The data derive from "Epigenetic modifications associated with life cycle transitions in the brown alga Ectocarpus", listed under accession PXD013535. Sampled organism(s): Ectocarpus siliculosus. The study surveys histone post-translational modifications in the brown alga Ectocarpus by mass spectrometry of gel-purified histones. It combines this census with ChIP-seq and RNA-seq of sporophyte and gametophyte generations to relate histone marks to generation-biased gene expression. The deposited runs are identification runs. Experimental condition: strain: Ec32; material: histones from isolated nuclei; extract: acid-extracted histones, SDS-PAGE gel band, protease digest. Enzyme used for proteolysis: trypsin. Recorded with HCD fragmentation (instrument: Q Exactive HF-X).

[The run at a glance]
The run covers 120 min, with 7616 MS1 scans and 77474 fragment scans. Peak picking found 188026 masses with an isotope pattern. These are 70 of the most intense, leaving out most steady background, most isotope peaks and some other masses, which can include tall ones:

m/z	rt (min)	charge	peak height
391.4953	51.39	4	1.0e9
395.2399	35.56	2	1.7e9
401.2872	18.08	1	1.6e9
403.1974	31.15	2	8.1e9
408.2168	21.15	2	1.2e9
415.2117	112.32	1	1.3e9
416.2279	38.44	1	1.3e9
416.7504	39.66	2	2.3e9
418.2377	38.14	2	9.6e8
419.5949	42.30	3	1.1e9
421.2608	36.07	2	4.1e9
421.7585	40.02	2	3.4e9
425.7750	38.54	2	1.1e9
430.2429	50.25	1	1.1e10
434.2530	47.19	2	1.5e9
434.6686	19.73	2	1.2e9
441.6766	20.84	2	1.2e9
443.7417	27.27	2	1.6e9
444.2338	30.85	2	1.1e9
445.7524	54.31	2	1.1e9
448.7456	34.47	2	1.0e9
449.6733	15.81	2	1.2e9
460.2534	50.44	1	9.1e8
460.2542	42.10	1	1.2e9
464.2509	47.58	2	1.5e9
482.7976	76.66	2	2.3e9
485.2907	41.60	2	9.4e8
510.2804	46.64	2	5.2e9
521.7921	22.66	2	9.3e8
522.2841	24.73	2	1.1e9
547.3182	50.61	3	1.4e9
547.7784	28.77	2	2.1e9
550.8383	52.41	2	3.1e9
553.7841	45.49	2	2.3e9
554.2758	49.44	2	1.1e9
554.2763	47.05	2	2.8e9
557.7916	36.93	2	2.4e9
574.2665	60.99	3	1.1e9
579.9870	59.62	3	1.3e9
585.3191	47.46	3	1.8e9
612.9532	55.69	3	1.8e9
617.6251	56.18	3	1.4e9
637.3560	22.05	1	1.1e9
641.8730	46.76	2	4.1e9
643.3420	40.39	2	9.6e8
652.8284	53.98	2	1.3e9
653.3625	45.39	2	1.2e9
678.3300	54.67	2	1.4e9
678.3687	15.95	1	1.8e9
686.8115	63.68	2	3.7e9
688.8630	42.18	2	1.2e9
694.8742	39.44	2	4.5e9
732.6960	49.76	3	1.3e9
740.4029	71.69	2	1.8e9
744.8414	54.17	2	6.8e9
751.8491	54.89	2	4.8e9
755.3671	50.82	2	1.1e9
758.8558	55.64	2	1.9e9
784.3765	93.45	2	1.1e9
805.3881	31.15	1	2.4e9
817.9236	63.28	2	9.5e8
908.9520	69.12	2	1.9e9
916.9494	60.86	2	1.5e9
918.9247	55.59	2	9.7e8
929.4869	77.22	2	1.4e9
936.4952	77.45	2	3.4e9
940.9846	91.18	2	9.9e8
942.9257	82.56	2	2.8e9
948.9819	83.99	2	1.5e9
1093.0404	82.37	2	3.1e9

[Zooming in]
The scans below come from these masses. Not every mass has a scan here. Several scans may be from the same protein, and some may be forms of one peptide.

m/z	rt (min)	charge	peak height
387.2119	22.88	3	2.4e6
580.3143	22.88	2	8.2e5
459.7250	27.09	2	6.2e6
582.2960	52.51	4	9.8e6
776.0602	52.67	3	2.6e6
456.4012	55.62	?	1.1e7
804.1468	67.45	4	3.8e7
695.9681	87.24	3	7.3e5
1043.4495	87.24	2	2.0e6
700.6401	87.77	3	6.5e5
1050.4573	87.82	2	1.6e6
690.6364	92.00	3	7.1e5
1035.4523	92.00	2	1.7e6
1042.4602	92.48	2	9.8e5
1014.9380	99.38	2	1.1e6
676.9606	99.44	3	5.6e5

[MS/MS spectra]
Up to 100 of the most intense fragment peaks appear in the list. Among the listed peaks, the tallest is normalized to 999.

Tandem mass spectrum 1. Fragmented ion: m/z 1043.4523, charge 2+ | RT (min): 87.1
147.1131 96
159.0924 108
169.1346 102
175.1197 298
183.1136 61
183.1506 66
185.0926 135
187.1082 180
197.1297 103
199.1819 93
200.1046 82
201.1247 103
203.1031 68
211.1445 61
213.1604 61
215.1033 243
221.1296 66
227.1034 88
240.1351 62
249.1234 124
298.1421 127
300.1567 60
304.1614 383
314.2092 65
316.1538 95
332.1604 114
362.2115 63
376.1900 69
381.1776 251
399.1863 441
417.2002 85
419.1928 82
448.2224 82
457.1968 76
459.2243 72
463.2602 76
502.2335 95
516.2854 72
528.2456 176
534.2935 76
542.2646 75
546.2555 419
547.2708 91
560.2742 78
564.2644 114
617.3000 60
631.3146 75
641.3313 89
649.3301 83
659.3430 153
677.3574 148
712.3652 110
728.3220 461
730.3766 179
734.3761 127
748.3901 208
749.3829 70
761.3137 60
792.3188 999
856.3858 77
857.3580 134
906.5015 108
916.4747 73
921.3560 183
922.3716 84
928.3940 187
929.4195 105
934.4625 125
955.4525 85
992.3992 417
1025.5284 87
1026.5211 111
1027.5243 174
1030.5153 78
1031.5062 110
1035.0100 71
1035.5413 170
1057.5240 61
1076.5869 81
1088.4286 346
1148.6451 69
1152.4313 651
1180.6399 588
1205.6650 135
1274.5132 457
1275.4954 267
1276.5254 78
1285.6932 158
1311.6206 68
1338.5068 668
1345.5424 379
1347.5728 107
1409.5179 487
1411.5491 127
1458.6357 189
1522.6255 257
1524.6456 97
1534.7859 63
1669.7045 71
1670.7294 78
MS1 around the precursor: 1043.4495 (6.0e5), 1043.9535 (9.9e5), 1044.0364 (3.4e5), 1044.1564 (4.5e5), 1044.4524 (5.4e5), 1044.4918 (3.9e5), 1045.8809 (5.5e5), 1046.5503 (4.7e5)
Annotation: y6 at 792.32 | y10 at 1338.51 | y9 at 1152.43 | y11 at 1409.52 | y6-CH4SO at 728.32 | y10-CH4SO at 1274.51 | b4-H2O at 399.19 | b5-H2O at 546.26 | y8 at 992.40 | y2 at 304.16 | y11-CH4SO at 1345.54 | y9-CH4SO at 1088.43 | y1 at 175.12 | y12 at 1522.63 | b2 at 215.10 | b7 at 748.39 | y12-CH4SO at 1458.64 | y7 at 921.36 | a2 at 187.11 | b7-H2O at 730.38 | b6-H2O at 659.34 | b6 at 677.36 | int. TT-H2O at 185.09 | b3-H2O at 298.14 | b8 at 934.46 | int. TF at 249.12 | b5 at 564.26 | immonium W at 159.09 | int. VT at 201.12 | b3 at 316.15 | int. EP at 227.10 | b4 at 417.20 | y3 at 419.19 | y13 at 1669.70 | int. TT at 203.10 | int. TF-CO at 221.13 | int. VT-H2O at 183.11
Ranking:
  DVTTFLAWC[+57.0215]AEPEM[+15.9949]DER (0.99)
From: Ubiquinol cytochrome c reductase cytochrome c1 prec (ISS) (QCR, D7FVX8)

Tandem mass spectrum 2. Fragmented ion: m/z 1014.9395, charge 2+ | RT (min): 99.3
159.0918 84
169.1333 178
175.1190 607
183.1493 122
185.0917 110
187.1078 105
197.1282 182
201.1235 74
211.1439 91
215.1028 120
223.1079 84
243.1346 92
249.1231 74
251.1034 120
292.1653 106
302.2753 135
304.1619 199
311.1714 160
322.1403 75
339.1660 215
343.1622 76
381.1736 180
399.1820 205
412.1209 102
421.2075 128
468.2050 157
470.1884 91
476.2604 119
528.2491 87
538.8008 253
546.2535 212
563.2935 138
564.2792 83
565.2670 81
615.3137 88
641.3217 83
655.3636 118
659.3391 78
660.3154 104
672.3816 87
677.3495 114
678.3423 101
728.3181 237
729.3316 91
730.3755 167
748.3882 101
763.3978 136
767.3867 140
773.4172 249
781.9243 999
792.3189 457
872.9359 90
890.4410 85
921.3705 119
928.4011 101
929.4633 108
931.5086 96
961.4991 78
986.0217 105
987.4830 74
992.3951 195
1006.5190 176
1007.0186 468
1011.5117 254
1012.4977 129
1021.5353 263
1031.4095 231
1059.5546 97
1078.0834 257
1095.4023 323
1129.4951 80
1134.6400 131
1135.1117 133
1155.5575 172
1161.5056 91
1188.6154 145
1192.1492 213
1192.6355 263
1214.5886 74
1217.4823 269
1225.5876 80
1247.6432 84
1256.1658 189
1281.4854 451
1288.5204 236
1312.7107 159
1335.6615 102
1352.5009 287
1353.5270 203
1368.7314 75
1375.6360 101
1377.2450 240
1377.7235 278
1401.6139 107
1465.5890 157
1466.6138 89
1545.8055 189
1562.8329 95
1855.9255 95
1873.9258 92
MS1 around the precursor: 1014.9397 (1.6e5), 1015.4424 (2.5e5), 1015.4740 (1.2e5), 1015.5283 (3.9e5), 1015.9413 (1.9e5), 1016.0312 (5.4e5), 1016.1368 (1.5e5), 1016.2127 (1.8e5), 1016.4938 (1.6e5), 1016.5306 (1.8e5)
Compared with scan 1, the neutral mass is about 57.03 Da lighter. Recurring here: that scan's b2, b6, b7, y1, y2, y6, y7 and y8. Moved by the same mass: scan 1's y9 to 1095.40, y10 to 1281.49, y12 to 1465.59.
Annotation: y1 at 175.12 | y6 at 792.32 | y10 at 1281.49 | y9 at 1095.40 | y10-CH4SO at 1217.48 | y6-CH4SO at 728.32 | y11-CH4SO at 1288.52 | y9-CH4SO at 1031.41 | b5-H2O at 546.25 | b4-H2O at 399.18 | y2 at 304.16 | y8 at 992.40 | b7-H2O at 730.38 | y12 at 1465.59 | b2 at 215.10 | y7 at 921.37 | b6 at 677.35 | y12-CH4SO at 1401.61 | a2 at 187.11 | b7 at 748.39 | y8-CH4SO at 928.40 | immonium W at 159.09 | b6-H2O at 659.34
Ranking:
  DVTTFLAWCAEPEM[+15.9949]DER (0.95)
From: Ubiquinol cytochrome c reductase cytochrome c1 prec (ISS) (QCR, D7FVX8)

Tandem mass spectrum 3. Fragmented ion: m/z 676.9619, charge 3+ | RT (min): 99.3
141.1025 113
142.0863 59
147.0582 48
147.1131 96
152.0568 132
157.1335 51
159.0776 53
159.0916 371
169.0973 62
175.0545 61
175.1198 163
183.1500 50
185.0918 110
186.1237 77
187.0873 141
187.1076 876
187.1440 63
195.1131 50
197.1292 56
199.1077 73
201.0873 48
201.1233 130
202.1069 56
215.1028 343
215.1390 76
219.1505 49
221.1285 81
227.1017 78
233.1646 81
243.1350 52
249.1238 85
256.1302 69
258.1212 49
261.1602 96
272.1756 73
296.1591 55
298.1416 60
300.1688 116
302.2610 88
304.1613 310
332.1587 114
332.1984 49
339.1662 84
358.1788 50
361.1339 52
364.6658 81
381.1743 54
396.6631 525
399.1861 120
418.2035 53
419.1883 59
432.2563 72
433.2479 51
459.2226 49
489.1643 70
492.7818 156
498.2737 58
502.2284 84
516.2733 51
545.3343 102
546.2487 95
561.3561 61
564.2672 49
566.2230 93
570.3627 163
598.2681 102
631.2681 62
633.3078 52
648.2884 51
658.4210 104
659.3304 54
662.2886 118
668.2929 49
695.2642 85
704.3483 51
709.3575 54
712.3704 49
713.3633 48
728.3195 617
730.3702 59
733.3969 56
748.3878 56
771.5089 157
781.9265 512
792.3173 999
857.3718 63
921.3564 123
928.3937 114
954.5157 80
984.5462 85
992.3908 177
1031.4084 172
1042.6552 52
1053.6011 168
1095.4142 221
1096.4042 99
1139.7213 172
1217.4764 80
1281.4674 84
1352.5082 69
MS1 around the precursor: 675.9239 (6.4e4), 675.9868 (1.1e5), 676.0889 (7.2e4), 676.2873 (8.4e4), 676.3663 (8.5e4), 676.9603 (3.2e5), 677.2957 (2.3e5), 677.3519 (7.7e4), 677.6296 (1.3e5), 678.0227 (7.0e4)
Same neutral mass as scan 2, in a different charge state and at about the same time. The peaks in common include that scan's b7, y1, y2, y6, y7, y8, y9 and y10.
Annotation: y6 at 792.32 | a2 at 187.11 | y6-CH4SO at 728.32 | y6(2+) at 396.66 | immonium W at 159.09 | b2 at 215.10 | y2 at 304.16 | y9 at 1095.41 | y8 at 992.39 | y9-CH4SO at 1031.41 | y1 at 175.12 | int. VT at 201.12 | y7 at 921.36 | b4-H2O at 399.19 | y8-CH4SO at 928.39 | int. FL at 261.16 | b5-H2O at 546.25 | y4 at 566.22 | y5 at 695.26 | int. TF at 249.12 | y10 at 1281.47 | y4-CH4SO at 502.23 | int. FL-CO at 233.16 | y6-CH4SO(2+) at 364.67 | int. TF-CO at 221.13 | int. EP at 227.10 | int. EP-CO at 199.11 | int. PEM[+15.9949]D at 489.16 | y11 at 1352.51 | y14(2+) at 857.37 | y5-CH4SO at 631.27 | int. CA at 175.05 | b3-H2O at 298.14 | b7-H2O at 730.37 | y3 at 419.19 | b7 at 748.39 | b6-H2O at 659.33 | int. AWC at 361.13 | int. AW at 258.12 | b5 at 564.27 | int. FLA at 332.20 | int. AE at 201.09 | int. CA-CO at 147.06
Ranking:
  DVTTFLAWCAEPEM[+15.9949]DER (0.99)
From: Ubiquinol cytochrome c reductase cytochrome c1 prec (ISS) (QCR, D7FVX8)

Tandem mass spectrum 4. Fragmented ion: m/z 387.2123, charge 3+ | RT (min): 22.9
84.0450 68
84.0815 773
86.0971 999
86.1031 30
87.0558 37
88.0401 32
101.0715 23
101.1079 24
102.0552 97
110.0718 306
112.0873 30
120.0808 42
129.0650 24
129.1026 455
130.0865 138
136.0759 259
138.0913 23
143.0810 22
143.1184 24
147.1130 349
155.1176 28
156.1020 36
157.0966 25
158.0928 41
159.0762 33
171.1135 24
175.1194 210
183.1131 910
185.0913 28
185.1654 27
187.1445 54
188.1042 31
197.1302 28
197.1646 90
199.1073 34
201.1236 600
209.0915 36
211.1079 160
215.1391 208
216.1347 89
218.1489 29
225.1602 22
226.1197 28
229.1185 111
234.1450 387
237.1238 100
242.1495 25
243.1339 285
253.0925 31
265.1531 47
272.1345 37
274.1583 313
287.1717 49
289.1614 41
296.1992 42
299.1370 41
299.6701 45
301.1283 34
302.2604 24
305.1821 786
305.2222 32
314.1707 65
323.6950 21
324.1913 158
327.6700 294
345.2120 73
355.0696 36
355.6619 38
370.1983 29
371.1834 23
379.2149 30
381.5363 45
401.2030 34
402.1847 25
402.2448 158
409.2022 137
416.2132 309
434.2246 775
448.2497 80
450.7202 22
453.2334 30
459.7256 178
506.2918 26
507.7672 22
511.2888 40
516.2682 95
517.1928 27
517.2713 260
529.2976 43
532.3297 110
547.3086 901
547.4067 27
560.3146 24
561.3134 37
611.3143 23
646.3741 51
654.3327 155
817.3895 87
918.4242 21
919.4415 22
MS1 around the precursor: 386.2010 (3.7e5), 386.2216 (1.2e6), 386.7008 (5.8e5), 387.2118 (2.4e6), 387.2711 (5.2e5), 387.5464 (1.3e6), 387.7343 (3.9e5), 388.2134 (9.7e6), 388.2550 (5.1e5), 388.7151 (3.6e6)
Annotation: immonium L/I at 86.10 | immonium K-NH3 at 84.08 | immonium H at 110.07 | y5(2+) at 327.67 | y4 at 517.27 | immonium Y at 136.08 | y1 at 175.12 | y7(2+) at 459.73 | y3 at 402.24 | y5 at 654.33 | y6(2+) at 409.20 | y8(2+) at 516.27 | y6 at 817.39 | precursor-NH3(3+) at 381.54 | y2 at 289.16 | y1-NH3 at 158.09 | y2-NH3 at 272.13 | immonium N at 87.06 | immonium D at 88.04 | immonium R-NH3 at 112.09 | a1 at 101.11 | b6-NH3(2+) at 371.18 | b2-NH3 at 225.16 | y7-H2O(2+) at 450.72
Ranking:
  KITYHDINR (0.99)
From: Ubiquinol cytochrome c reductase cytochrome c1 prec (ISS) (QCR, D7FVX8)

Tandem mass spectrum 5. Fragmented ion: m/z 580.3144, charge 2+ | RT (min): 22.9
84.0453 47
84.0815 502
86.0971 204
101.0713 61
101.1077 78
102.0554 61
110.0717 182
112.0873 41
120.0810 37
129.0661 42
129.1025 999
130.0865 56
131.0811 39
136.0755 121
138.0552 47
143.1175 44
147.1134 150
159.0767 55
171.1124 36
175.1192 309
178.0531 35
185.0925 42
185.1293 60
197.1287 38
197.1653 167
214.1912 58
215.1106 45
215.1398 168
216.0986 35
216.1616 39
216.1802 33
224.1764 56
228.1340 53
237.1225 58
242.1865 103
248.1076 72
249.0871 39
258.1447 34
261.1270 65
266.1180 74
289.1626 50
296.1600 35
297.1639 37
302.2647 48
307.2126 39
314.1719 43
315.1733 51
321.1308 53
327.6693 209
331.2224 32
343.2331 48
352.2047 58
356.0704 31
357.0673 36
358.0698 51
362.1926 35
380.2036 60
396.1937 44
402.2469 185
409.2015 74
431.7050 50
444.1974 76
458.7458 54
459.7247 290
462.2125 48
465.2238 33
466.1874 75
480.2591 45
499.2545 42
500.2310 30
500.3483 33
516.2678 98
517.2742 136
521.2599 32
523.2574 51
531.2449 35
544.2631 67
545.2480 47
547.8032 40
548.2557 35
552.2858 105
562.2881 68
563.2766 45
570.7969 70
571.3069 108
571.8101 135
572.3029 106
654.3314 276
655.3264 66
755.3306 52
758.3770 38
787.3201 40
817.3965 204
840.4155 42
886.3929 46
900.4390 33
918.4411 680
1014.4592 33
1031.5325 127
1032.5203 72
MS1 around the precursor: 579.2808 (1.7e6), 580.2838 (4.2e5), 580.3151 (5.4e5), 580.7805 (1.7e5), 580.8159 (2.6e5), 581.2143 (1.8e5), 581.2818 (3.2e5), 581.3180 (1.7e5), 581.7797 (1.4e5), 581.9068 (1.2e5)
Same neutral mass as scan 4, at another charge and at about the same time. Recurring here: that scan's y3, y4, y5, y5(2+), y6, y6(2+), y7(2+) and y8(2+).
Annotation: y7 at 918.44 | immonium K-NH3 at 84.08 | y1 at 175.12 | y7(2+) at 459.72 | y5 at 654.33 | y5(2+) at 327.67 | immonium L/I at 86.10 | y6 at 817.40 | y3 at 402.25 | immonium H at 110.07 | int. IT at 215.14 | y4 at 517.27 | precursor-H2O(2+) isotope at 571.81 | y8 at 1031.53 | immonium Y at 136.08 | precursor-H2O(2+) at 571.31 | b2 at 242.19 | y8(2+) at 516.27 | a1 at 101.11 | y6(2+) at 409.20 | a2 at 214.19 | b2-H2O at 224.18 | int. IN at 228.13 | y2 at 289.16 | b3 at 343.23 | immonium R-NH3 at 112.09 | int. IT-H2O at 197.13 | b6 at 758.38 | y7-H2O at 900.44
Ranking:
  KITYHDINR (0.99)
From: Ubiquinol cytochrome c reductase cytochrome c1 prec (ISS) (QCR, D7FVX8)

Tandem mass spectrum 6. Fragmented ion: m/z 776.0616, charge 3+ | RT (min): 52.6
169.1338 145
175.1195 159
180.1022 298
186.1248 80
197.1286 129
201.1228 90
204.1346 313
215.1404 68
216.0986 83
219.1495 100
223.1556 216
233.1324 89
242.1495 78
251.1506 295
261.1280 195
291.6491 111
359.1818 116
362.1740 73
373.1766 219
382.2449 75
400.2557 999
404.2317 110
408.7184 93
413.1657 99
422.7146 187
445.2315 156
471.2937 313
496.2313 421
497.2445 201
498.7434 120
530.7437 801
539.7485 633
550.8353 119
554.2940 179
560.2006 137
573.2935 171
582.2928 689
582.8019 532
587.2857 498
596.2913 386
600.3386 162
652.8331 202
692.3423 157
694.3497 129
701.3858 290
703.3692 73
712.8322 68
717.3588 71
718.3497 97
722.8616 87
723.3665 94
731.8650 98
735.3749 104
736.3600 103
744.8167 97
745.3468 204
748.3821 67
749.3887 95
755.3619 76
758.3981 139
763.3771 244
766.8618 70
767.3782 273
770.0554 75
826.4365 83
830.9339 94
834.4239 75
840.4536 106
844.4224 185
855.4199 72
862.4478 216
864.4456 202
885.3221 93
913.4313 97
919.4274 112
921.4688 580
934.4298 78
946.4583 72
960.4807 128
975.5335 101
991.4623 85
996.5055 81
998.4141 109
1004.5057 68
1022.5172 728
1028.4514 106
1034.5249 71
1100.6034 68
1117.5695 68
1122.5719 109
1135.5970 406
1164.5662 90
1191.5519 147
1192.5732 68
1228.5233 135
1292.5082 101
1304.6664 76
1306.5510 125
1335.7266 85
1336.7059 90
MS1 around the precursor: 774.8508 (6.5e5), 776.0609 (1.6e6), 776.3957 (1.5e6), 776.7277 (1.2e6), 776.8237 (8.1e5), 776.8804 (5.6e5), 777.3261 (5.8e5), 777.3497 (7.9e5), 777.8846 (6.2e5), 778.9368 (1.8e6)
Annotation: y4 at 400.26 | b9-H2O(2+) at 530.74 | y10 at 1022.52 | b5 at 582.29 | b9(2+) at 539.75 | y9 at 921.47 | b10-H2O(2+) at 587.29 | b8(2+) at 496.23 | y11 at 1135.60 | b10(2+) at 596.29 | y2 at 204.13 | y5 at 471.29 | b2 at 251.15 | y7 at 701.39 | b6(2+) at 373.18 | a2 at 223.16 | b6 at 745.35 | b11(2+) at 652.83 | y8 at 864.45 | b7(2+) at 422.71 | b7 at 844.42 | a5 at 554.29 | y6 at 600.34 | b4 at 445.23 | int. PV-CO at 169.13 | b12-H2O(2+) at 694.35 | int. PV at 197.13 | b16-H2O(2+) at 919.43 | b5(2+) at 291.65 | b13(2+) at 731.87 | b13-H2O(2+) isotope at 723.37 | int. SL at 201.12 | b13-H2O(2+) at 722.86 | y13 at 1335.73 | b8 at 991.46 | y2-H2O at 186.12 | b11 at 1304.67 | precursor-H2O(3+) at 770.06 | y4-H2O at 382.24 | a6 at 717.36 | y10-H2O at 1004.51 | int. LT at 215.14
Ranking:
  HLGHHYVM[+15.9949]SLLTGYTEAPVGK (0.99)
From: Ubiquinol cytochrome c reductase cytochrome c1 prec (ISS) (QCR, D7FVX8)

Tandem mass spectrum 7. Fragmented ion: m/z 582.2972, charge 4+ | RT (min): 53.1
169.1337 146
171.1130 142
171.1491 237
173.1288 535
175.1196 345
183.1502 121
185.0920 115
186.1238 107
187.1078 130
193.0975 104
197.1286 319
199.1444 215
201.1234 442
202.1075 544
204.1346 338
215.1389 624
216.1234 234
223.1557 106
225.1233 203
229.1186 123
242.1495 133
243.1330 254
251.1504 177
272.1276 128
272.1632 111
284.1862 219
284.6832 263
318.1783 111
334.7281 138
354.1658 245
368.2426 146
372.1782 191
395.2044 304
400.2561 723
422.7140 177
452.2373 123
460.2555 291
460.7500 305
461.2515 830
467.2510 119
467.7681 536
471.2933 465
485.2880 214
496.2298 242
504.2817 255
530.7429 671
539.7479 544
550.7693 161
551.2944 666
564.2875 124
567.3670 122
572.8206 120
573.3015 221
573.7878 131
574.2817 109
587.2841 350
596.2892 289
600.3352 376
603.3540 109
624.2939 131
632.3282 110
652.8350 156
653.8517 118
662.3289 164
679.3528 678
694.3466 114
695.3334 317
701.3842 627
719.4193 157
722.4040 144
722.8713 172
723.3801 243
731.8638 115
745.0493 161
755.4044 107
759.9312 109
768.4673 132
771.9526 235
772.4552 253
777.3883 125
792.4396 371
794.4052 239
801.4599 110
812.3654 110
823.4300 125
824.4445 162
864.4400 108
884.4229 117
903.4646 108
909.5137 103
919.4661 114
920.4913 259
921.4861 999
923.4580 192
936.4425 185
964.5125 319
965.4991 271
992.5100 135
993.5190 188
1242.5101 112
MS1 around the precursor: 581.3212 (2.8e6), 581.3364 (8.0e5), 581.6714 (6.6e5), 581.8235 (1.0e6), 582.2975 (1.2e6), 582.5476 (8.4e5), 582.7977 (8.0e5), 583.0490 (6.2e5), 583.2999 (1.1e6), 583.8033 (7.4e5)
Same neutral mass as scan 6, at another charge and at about the same time. Shared peaks include that scan's b11(2+), b13(2+), y2, y4, y5, y6, y7 and y8.
Annotation: y4 at 400.26 | b9-H2O(2+) at 530.74 | y7 at 701.38 | b9(2+) at 539.75 | y5 at 471.29 | y6 at 600.34 | b10-H2O(2+) at 587.28 | y2 at 204.13 | b10(2+) at 596.29 | b8(2+) at 496.23 | b2 at 251.15 | b7(2+) at 422.71 | b11(2+) at 652.84 | y2-NH3 at 187.11 | y9-H2O(2+) at 452.24 | b13(2+) at 731.86 | b12-H2O(2+) at 694.35 | y9-H2O at 903.46 | y8 at 864.44 | y2-H2O at 186.12 | a2 at 223.16
Ranking:
  HLGHHYVM[+15.9949]SLLTGYTEAPVGK (0.99)
From: Ubiquinol cytochrome c reductase cytochrome c1 prec (ISS) (QCR, D7FVX8)

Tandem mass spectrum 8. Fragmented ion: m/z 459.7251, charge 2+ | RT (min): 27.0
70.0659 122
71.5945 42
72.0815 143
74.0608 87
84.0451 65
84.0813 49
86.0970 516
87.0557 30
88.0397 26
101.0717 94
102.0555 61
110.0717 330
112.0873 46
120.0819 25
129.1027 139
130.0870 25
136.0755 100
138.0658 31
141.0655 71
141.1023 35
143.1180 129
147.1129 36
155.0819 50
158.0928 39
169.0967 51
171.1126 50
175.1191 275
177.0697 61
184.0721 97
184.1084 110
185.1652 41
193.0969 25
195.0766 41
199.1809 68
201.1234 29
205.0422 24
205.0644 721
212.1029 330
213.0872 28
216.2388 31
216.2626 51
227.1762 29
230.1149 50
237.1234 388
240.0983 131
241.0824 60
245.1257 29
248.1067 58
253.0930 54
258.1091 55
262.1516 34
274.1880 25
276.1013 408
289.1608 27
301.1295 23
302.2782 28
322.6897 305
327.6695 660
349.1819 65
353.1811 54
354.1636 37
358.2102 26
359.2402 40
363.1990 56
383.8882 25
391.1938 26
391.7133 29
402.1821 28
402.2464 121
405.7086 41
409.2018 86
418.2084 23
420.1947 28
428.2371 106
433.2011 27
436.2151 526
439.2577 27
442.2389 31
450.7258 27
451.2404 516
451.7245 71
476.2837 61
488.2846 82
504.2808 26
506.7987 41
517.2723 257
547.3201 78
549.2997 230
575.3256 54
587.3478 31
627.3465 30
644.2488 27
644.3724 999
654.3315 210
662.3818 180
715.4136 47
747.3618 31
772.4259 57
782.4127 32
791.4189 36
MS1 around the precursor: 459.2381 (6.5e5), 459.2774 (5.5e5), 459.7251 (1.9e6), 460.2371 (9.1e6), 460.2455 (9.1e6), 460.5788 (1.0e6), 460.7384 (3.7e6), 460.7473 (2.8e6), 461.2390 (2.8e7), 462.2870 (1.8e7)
Relative to scan 5, the neutral mass is about 241.18 Da lighter. Recurring here: that scan's y1, y2, y3, y4, y5, y5(2+) and y6(2+).
Annotation: y5(2+) at 327.67 | immonium L/I at 86.10 | a2 at 237.12 | immonium H at 110.07 | y1 at 175.12 | y4 at 517.27 | y5 at 654.33 | y3 at 402.25 | immonium Y at 136.08 | a1 at 74.06 | y6(2+) at 409.20 | immonium R-NH3 at 112.09 | y1-NH3 at 158.09 | immonium N at 87.06 | y2 at 289.16 | immonium D at 88.04
Ranking:
  TYHDINR (0.99)
From: Ubiquinol cytochrome c reductase cytochrome c1 prec (ISS) (QCR, D7FVX8)

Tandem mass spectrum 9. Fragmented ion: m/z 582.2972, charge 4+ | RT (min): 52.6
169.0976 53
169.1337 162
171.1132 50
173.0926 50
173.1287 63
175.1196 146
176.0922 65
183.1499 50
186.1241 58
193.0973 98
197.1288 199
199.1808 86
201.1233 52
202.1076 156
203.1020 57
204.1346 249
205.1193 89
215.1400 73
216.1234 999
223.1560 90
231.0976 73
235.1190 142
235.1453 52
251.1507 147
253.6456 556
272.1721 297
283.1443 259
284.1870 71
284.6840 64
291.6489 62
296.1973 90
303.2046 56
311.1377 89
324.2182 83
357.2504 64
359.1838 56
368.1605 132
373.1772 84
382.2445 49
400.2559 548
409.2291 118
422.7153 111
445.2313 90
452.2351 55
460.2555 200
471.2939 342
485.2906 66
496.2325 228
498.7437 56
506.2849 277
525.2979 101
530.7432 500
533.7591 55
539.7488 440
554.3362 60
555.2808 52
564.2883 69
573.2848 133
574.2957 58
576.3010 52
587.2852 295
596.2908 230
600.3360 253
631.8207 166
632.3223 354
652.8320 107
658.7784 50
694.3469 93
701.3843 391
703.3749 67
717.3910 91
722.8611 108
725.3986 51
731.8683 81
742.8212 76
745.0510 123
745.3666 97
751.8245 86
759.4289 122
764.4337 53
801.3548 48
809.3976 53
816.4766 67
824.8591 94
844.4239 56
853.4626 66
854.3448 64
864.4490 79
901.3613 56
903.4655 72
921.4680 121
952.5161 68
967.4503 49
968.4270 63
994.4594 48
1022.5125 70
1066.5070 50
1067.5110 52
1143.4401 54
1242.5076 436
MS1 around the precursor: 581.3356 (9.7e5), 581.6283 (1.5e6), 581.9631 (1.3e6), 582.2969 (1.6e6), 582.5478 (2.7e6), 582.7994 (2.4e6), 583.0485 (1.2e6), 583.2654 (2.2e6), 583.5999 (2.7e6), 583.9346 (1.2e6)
The same precursor as scan 7 and at about the same time. Recurring here: scan 7's b11(2+), b13(2+), y2, y4, y5, y6, y7 and y8.
Annotation: y4 at 400.26 | b9-H2O(2+) at 530.74 | b9(2+) at 539.75 | y7 at 701.38 | y5 at 471.29 | b10-H2O(2+) at 587.29 | y6 at 600.34 | y2 at 204.13 | b10(2+) at 596.29 | b8(2+) at 496.23 | b2 at 251.15 | y9 at 921.47 | b7(2+) at 422.72 | b13-H2O(2+) at 722.86 | b11(2+) at 652.83 | b12-H2O(2+) at 694.35 | b4 at 445.23 | a2 at 223.16 | b6(2+) at 373.18 | b13(2+) at 731.87 | y8 at 864.45 | y9-H2O at 903.47 | y10 at 1022.51 | b5(2+) at 291.65 | y2-H2O at 186.12 | y3 at 303.20 | b7 at 844.42 | y9-H2O(2+) at 452.24 | y4-H2O at 382.24
Ranking:
  HLGHHYVM[+15.9949]SLLTGYTEAPVGK (0.99)
From: Ubiquinol cytochrome c reductase cytochrome c1 prec (ISS) (QCR, D7FVX8)

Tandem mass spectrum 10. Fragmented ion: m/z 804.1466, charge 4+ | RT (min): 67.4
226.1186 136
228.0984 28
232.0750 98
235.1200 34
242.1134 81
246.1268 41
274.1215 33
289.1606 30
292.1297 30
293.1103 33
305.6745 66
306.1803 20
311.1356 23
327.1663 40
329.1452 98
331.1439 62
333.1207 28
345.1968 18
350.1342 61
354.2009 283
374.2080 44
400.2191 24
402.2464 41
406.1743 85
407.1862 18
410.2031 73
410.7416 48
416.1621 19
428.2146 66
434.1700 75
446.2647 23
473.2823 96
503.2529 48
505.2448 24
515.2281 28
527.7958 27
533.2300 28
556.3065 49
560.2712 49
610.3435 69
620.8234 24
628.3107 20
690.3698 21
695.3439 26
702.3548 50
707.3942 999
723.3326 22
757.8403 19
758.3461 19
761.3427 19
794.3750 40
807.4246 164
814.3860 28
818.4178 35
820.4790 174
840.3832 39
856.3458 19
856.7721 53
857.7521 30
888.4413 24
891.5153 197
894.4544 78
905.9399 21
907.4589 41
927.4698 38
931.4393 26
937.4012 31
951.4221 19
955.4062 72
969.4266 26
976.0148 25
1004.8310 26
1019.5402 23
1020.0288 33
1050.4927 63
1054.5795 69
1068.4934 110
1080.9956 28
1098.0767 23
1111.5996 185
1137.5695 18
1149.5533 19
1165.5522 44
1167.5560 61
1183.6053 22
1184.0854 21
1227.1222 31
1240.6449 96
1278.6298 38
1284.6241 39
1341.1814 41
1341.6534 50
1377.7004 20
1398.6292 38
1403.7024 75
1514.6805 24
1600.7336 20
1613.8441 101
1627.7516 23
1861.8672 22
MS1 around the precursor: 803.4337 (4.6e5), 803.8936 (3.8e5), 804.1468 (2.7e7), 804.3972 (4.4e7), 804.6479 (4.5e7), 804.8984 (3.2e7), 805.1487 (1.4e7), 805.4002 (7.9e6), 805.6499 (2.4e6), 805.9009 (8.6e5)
Annotation: no assignments
Ranking: no confident match

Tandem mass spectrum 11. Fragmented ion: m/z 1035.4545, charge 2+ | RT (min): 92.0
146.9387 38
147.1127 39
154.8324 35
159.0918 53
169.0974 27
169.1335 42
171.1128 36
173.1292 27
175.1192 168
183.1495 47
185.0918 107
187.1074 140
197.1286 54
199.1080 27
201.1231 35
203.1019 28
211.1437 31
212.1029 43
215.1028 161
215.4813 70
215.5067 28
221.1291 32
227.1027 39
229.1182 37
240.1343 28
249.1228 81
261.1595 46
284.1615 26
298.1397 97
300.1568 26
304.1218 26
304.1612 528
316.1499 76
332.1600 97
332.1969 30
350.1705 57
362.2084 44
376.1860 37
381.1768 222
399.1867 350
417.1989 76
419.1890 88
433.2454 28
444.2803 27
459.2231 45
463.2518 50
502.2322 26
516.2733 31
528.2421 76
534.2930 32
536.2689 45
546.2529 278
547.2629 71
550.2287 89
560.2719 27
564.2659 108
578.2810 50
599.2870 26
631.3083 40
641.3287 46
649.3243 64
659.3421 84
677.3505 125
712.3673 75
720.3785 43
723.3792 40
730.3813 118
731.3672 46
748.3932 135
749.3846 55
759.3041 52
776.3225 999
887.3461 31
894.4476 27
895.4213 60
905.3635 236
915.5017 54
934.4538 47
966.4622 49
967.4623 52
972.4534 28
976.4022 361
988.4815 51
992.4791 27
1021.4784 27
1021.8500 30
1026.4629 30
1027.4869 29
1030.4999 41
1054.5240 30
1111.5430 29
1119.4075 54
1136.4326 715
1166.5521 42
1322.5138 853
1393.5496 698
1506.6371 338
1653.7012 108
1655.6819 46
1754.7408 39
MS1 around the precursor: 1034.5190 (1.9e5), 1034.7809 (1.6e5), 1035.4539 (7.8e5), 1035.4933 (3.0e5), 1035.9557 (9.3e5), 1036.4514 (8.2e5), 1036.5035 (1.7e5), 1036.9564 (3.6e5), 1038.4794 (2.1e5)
Compared with scan 1, this peptide measures about 16.00 Da lighter. Shared peaks include that scan's b3, b4, b5, b6, b7, y1, y2 and y3. Moved by the same mass: that scan's y6 to 776.32, y7 to 905.36, y8 to 976.40, y9 to 1136.43, y10 to 1322.51.
Annotation: y6 at 776.32 | y10 at 1322.51 | y9 at 1136.43 | y11 at 1393.55 | y2 at 304.16 | y8 at 976.40 | b4-H2O at 399.19 | y12 at 1506.64 | b5-H2O at 546.25 | y7 at 905.36 | y1 at 175.12 | b2 at 215.10 | a2 at 187.11 | b7 at 748.39 | b6 at 677.35 | b7-H2O at 730.38 | b5 at 564.27 | y13 at 1653.70 | int. TT-H2O at 185.09 | int. TTF-H2O at 332.16 | b3-H2O at 298.14 | y4 at 550.23 | y3 at 419.19 | b6-H2O at 659.34 | int. TF at 249.12 | b3 at 316.15 | b4 at 417.20 | int. TTF at 350.17 | y9-NH3 at 1119.41 | immonium W at 159.09 | y6-NH3 at 759.30 | int. TTFL at 463.25 | int. FL at 261.16 | a5 at 536.27 | int. TFL at 362.21 | int. EP at 227.10 | y14 at 1754.74 | int. VT at 201.12 | int. TF-CO at 221.13 | int. FLA at 332.20 | int. TFLA at 433.25 | int. TT at 203.10 | int. VT-CO at 173.13 | int. EP-CO at 199.11
Ranking:
  DVTTFLAWC[+57.0215]AEPEMDER (0.99)
From: Ubiquinol cytochrome c reductase cytochrome c1 prec (ISS) (QCR, D7FVX8)

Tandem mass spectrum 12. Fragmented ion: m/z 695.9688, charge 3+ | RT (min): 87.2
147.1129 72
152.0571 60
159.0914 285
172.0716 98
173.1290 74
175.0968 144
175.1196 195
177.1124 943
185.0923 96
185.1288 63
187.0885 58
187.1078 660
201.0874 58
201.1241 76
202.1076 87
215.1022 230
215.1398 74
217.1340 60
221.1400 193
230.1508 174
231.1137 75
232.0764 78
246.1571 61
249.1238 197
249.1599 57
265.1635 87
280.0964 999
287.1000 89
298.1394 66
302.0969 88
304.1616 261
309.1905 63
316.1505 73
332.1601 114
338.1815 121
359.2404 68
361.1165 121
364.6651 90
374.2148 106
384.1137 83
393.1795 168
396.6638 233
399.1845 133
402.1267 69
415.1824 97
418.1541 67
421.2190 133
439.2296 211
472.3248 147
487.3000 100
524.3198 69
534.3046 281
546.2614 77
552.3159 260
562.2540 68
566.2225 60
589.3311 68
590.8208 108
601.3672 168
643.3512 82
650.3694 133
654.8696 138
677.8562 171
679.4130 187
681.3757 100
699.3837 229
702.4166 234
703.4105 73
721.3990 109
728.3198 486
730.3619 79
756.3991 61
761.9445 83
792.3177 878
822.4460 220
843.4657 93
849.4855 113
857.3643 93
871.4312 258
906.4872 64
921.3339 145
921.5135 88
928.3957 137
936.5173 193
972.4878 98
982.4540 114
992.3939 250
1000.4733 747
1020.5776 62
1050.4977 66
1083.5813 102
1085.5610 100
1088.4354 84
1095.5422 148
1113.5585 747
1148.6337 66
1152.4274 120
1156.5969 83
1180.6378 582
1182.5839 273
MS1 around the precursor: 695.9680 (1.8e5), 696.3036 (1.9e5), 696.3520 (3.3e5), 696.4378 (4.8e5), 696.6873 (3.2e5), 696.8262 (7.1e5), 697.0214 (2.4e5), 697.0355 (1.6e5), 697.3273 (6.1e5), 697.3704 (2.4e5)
Same neutral mass as scan 1, at another charge and at about the same time. Recurring here: scan 1's b2, b3, y1, y2, y6, y8 and y9.
Annotation: y6 at 792.32 | a2 at 187.11 | y6-CH4SO at 728.32 | immonium W at 159.09 | y2 at 304.16 | y8 at 992.39 | y6(2+) at 396.66 | b2 at 215.10 | y1 at 175.12 | y8-CH4SO at 928.40 | b4-H2O at 399.18 | int. C[+57.0215]AE at 361.12 | y9 at 1152.43 | y7-CH4SO at 857.36 | y6-CH4SO(2+) at 364.67 | y9-CH4SO at 1088.44 | b5-H2O at 546.26 | b3 at 316.15 | int. AWC[+57.0215] at 418.15 | b3-H2O at 298.14 | y4 at 566.22
Ranking:
  DVTTFLAWC[+57.0215]AEPEM[+15.9949]DER (0.99)
From: Ubiquinol cytochrome c reductase cytochrome c1 prec (ISS) (QCR, D7FVX8)
Another precursor seems to contribute: GGGDDYLTKPFSFTELLAR (3+), giving b3 at 172.07 | y2 at 246.16 | b4 at 287.10 | y3 at 359.24 | b5 at 402.13 | y4 at 472.32 | y5 at 601.37 | y6 at 702.42 | y7 at 849.49 | y8 at 936.52 | y9 at 1083.58 | y10 at 1180.64

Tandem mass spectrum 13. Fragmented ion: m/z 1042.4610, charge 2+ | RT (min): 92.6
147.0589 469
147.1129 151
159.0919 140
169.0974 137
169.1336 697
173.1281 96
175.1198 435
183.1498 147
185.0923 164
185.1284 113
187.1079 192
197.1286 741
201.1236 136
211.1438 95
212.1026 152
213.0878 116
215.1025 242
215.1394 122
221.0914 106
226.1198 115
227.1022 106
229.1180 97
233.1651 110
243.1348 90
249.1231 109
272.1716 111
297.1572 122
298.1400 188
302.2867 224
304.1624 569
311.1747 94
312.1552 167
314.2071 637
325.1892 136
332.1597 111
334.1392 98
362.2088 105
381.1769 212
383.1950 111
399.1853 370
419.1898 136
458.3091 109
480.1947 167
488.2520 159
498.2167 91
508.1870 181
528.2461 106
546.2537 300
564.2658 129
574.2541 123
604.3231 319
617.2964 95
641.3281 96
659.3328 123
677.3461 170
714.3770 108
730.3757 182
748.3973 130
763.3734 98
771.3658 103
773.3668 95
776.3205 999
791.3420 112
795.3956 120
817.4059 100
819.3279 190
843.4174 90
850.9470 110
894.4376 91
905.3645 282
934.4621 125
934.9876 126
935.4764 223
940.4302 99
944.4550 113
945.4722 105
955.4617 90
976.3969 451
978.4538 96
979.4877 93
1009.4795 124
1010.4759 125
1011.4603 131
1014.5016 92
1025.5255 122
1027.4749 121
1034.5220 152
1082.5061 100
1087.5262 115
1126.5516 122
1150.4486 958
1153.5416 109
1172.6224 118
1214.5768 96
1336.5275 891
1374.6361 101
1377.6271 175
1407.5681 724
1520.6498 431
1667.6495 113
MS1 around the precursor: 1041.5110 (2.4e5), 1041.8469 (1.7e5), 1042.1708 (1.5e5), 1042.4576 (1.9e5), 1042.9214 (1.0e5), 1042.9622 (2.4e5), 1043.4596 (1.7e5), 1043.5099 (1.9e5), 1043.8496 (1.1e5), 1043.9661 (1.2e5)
Against scan 11, this peptide measures about 14.01 Da heavier. Shared peaks include scan 11's b6, b7, y1, y2, y3, y6, y7 and y8. Shifted by that mass: scan 11's y9 to 1150.45, y10 to 1336.53, y11 to 1407.57, y12 to 1520.65.
Annotation: y6 at 776.32 | y9 at 1150.45 | y10 at 1336.53 | y11 at 1407.57 | y2 at 304.16 | y8 at 976.40 | y1 at 175.12 | y12 at 1520.65 | b4-H2O at 399.19 | b5-H2O at 546.25 | y7 at 905.36 | b2 at 215.10 | a2 at 187.11 | b3-H2O at 298.14 | b7-H2O at 730.38 | b6 at 677.35 | y8-NH3(2+) at 480.19 | immonium W at 159.09 | y3 at 419.19 | int. VT at 201.12 | b7 at 748.40 | b5 at 564.27 | b8 at 934.46 | b6-H2O at 659.33 | int. LA at 185.13 | int. TF at 249.12 | int. EP at 227.10 | int. TFL at 362.21 | int. VT-CO at 173.13
Ranking:
  DVTTFLAWC[+71.0371]AEPEMDER (0.90)
From: Ubiquinol cytochrome c reductase cytochrome c1 prec (ISS) (QCR, D7FVX8)

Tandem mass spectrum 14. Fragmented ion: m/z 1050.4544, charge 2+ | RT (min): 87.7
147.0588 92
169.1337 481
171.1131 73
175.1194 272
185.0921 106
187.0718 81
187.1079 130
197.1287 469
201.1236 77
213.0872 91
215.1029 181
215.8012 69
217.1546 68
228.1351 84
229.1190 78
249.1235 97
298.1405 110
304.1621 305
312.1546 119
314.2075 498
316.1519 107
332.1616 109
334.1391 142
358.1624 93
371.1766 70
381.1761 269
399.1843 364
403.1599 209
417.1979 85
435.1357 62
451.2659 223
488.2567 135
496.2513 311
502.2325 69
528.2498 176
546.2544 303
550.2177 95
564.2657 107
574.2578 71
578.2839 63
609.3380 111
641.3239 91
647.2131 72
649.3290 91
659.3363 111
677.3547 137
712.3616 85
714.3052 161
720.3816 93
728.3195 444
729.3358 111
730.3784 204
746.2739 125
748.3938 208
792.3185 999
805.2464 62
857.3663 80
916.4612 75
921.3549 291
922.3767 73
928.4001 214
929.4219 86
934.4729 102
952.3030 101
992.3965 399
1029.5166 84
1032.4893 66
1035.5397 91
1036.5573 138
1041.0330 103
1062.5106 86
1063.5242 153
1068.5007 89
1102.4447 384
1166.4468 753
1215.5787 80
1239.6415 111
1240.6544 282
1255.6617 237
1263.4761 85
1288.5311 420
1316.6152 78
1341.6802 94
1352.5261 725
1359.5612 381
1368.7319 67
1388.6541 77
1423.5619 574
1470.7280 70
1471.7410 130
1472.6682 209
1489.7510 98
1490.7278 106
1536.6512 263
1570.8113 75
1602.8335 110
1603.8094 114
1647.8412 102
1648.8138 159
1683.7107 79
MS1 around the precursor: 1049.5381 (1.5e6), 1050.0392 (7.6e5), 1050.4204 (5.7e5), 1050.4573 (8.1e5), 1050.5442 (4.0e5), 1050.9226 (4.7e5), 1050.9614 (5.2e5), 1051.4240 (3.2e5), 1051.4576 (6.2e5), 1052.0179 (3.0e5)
Relative to scan 1, the neutral mass is about 14.00 Da heavier. The peaks in common include scan 1's b6, b7, b8, y1, y2, y6, y7 and y8. Moved by the same mass: scan 1's y9 to 1166.45, y10 to 1352.53, y12 to 1536.65, y13 to 1683.71.
Annotation: y6 at 792.32 | y9 at 1166.45 | y10 at 1352.53 | y11 at 1423.56 | y6-CH4SO at 728.32 | y10-CH4SO at 1288.53 | y8 at 992.40 | y9-CH4SO at 1102.44 | y11-CH4SO at 1359.56 | b4-H2O at 399.18 | y2 at 304.16 | b5-H2O at 546.25 | y7 at 921.35 | y1 at 175.12 | y12 at 1536.65 | y8-CH4SO at 928.40 | b7 at 748.39 | b7-H2O at 730.38 | b2 at 215.10 | b6 at 677.35 | a2 at 187.11 | b6-H2O at 659.34 | b3-H2O at 298.14 | b5 at 564.27 | b3 at 316.15 | b8 at 934.47 | b4 at 417.20 | y7-CH4SO at 857.37 | y13 at 1683.71 | b8-H2O at 916.46
Ranking:
  DVTTFLAWC[+71.0371]AEPEM[+15.9949]DER (0.85)
From: Ubiquinol cytochrome c reductase cytochrome c1 prec (ISS) (QCR, D7FVX8)

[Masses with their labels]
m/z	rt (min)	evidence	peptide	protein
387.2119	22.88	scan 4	KITYHDINR	QCR
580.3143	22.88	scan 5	KITYHDINR	QCR
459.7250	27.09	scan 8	TYHDINR	QCR
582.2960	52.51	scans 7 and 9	HLGHHYVM[+15.9949]SLLTGYTEAPVGK	QCR
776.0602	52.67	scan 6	HLGHHYVM[+15.9949]SLLTGYTEAPVGK	QCR
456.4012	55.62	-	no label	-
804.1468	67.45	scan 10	no label	-
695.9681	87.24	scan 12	DVTTFLAWC[+57.0215]AEPEM[+15.9949]DER	QCR
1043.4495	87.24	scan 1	DVTTFLAWC[+57.0215]AEPEM[+15.9949]DER	QCR
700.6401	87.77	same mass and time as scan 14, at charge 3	DVTTFLAWC[+71.0371]AEPEM[+15.9949]DER	QCR
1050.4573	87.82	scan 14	DVTTFLAWC[+71.0371]AEPEM[+15.9949]DER	QCR
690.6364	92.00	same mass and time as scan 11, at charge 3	DVTTFLAWC[+57.0215]AEPEMDER	QCR
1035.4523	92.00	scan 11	DVTTFLAWC[+57.0215]AEPEMDER	QCR
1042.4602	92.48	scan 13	DVTTFLAWC[+71.0371]AEPEMDER	QCR
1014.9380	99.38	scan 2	DVTTFLAWCAEPEM[+15.9949]DER	QCR
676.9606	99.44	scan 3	DVTTFLAWCAEPEM[+15.9949]DER	QCR

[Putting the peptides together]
- Scans 1, 2, 3, 4, 5, 6, 7, 8, 9, 11, 12, 13 and 14: 4 peptides of Ubiquinol cytochrome c reductase cytochrome c1 prec (ISS) (QCR, D7FVX8). These scans cover residues 162-182, 226-242 and 275-283 of its 283 residues.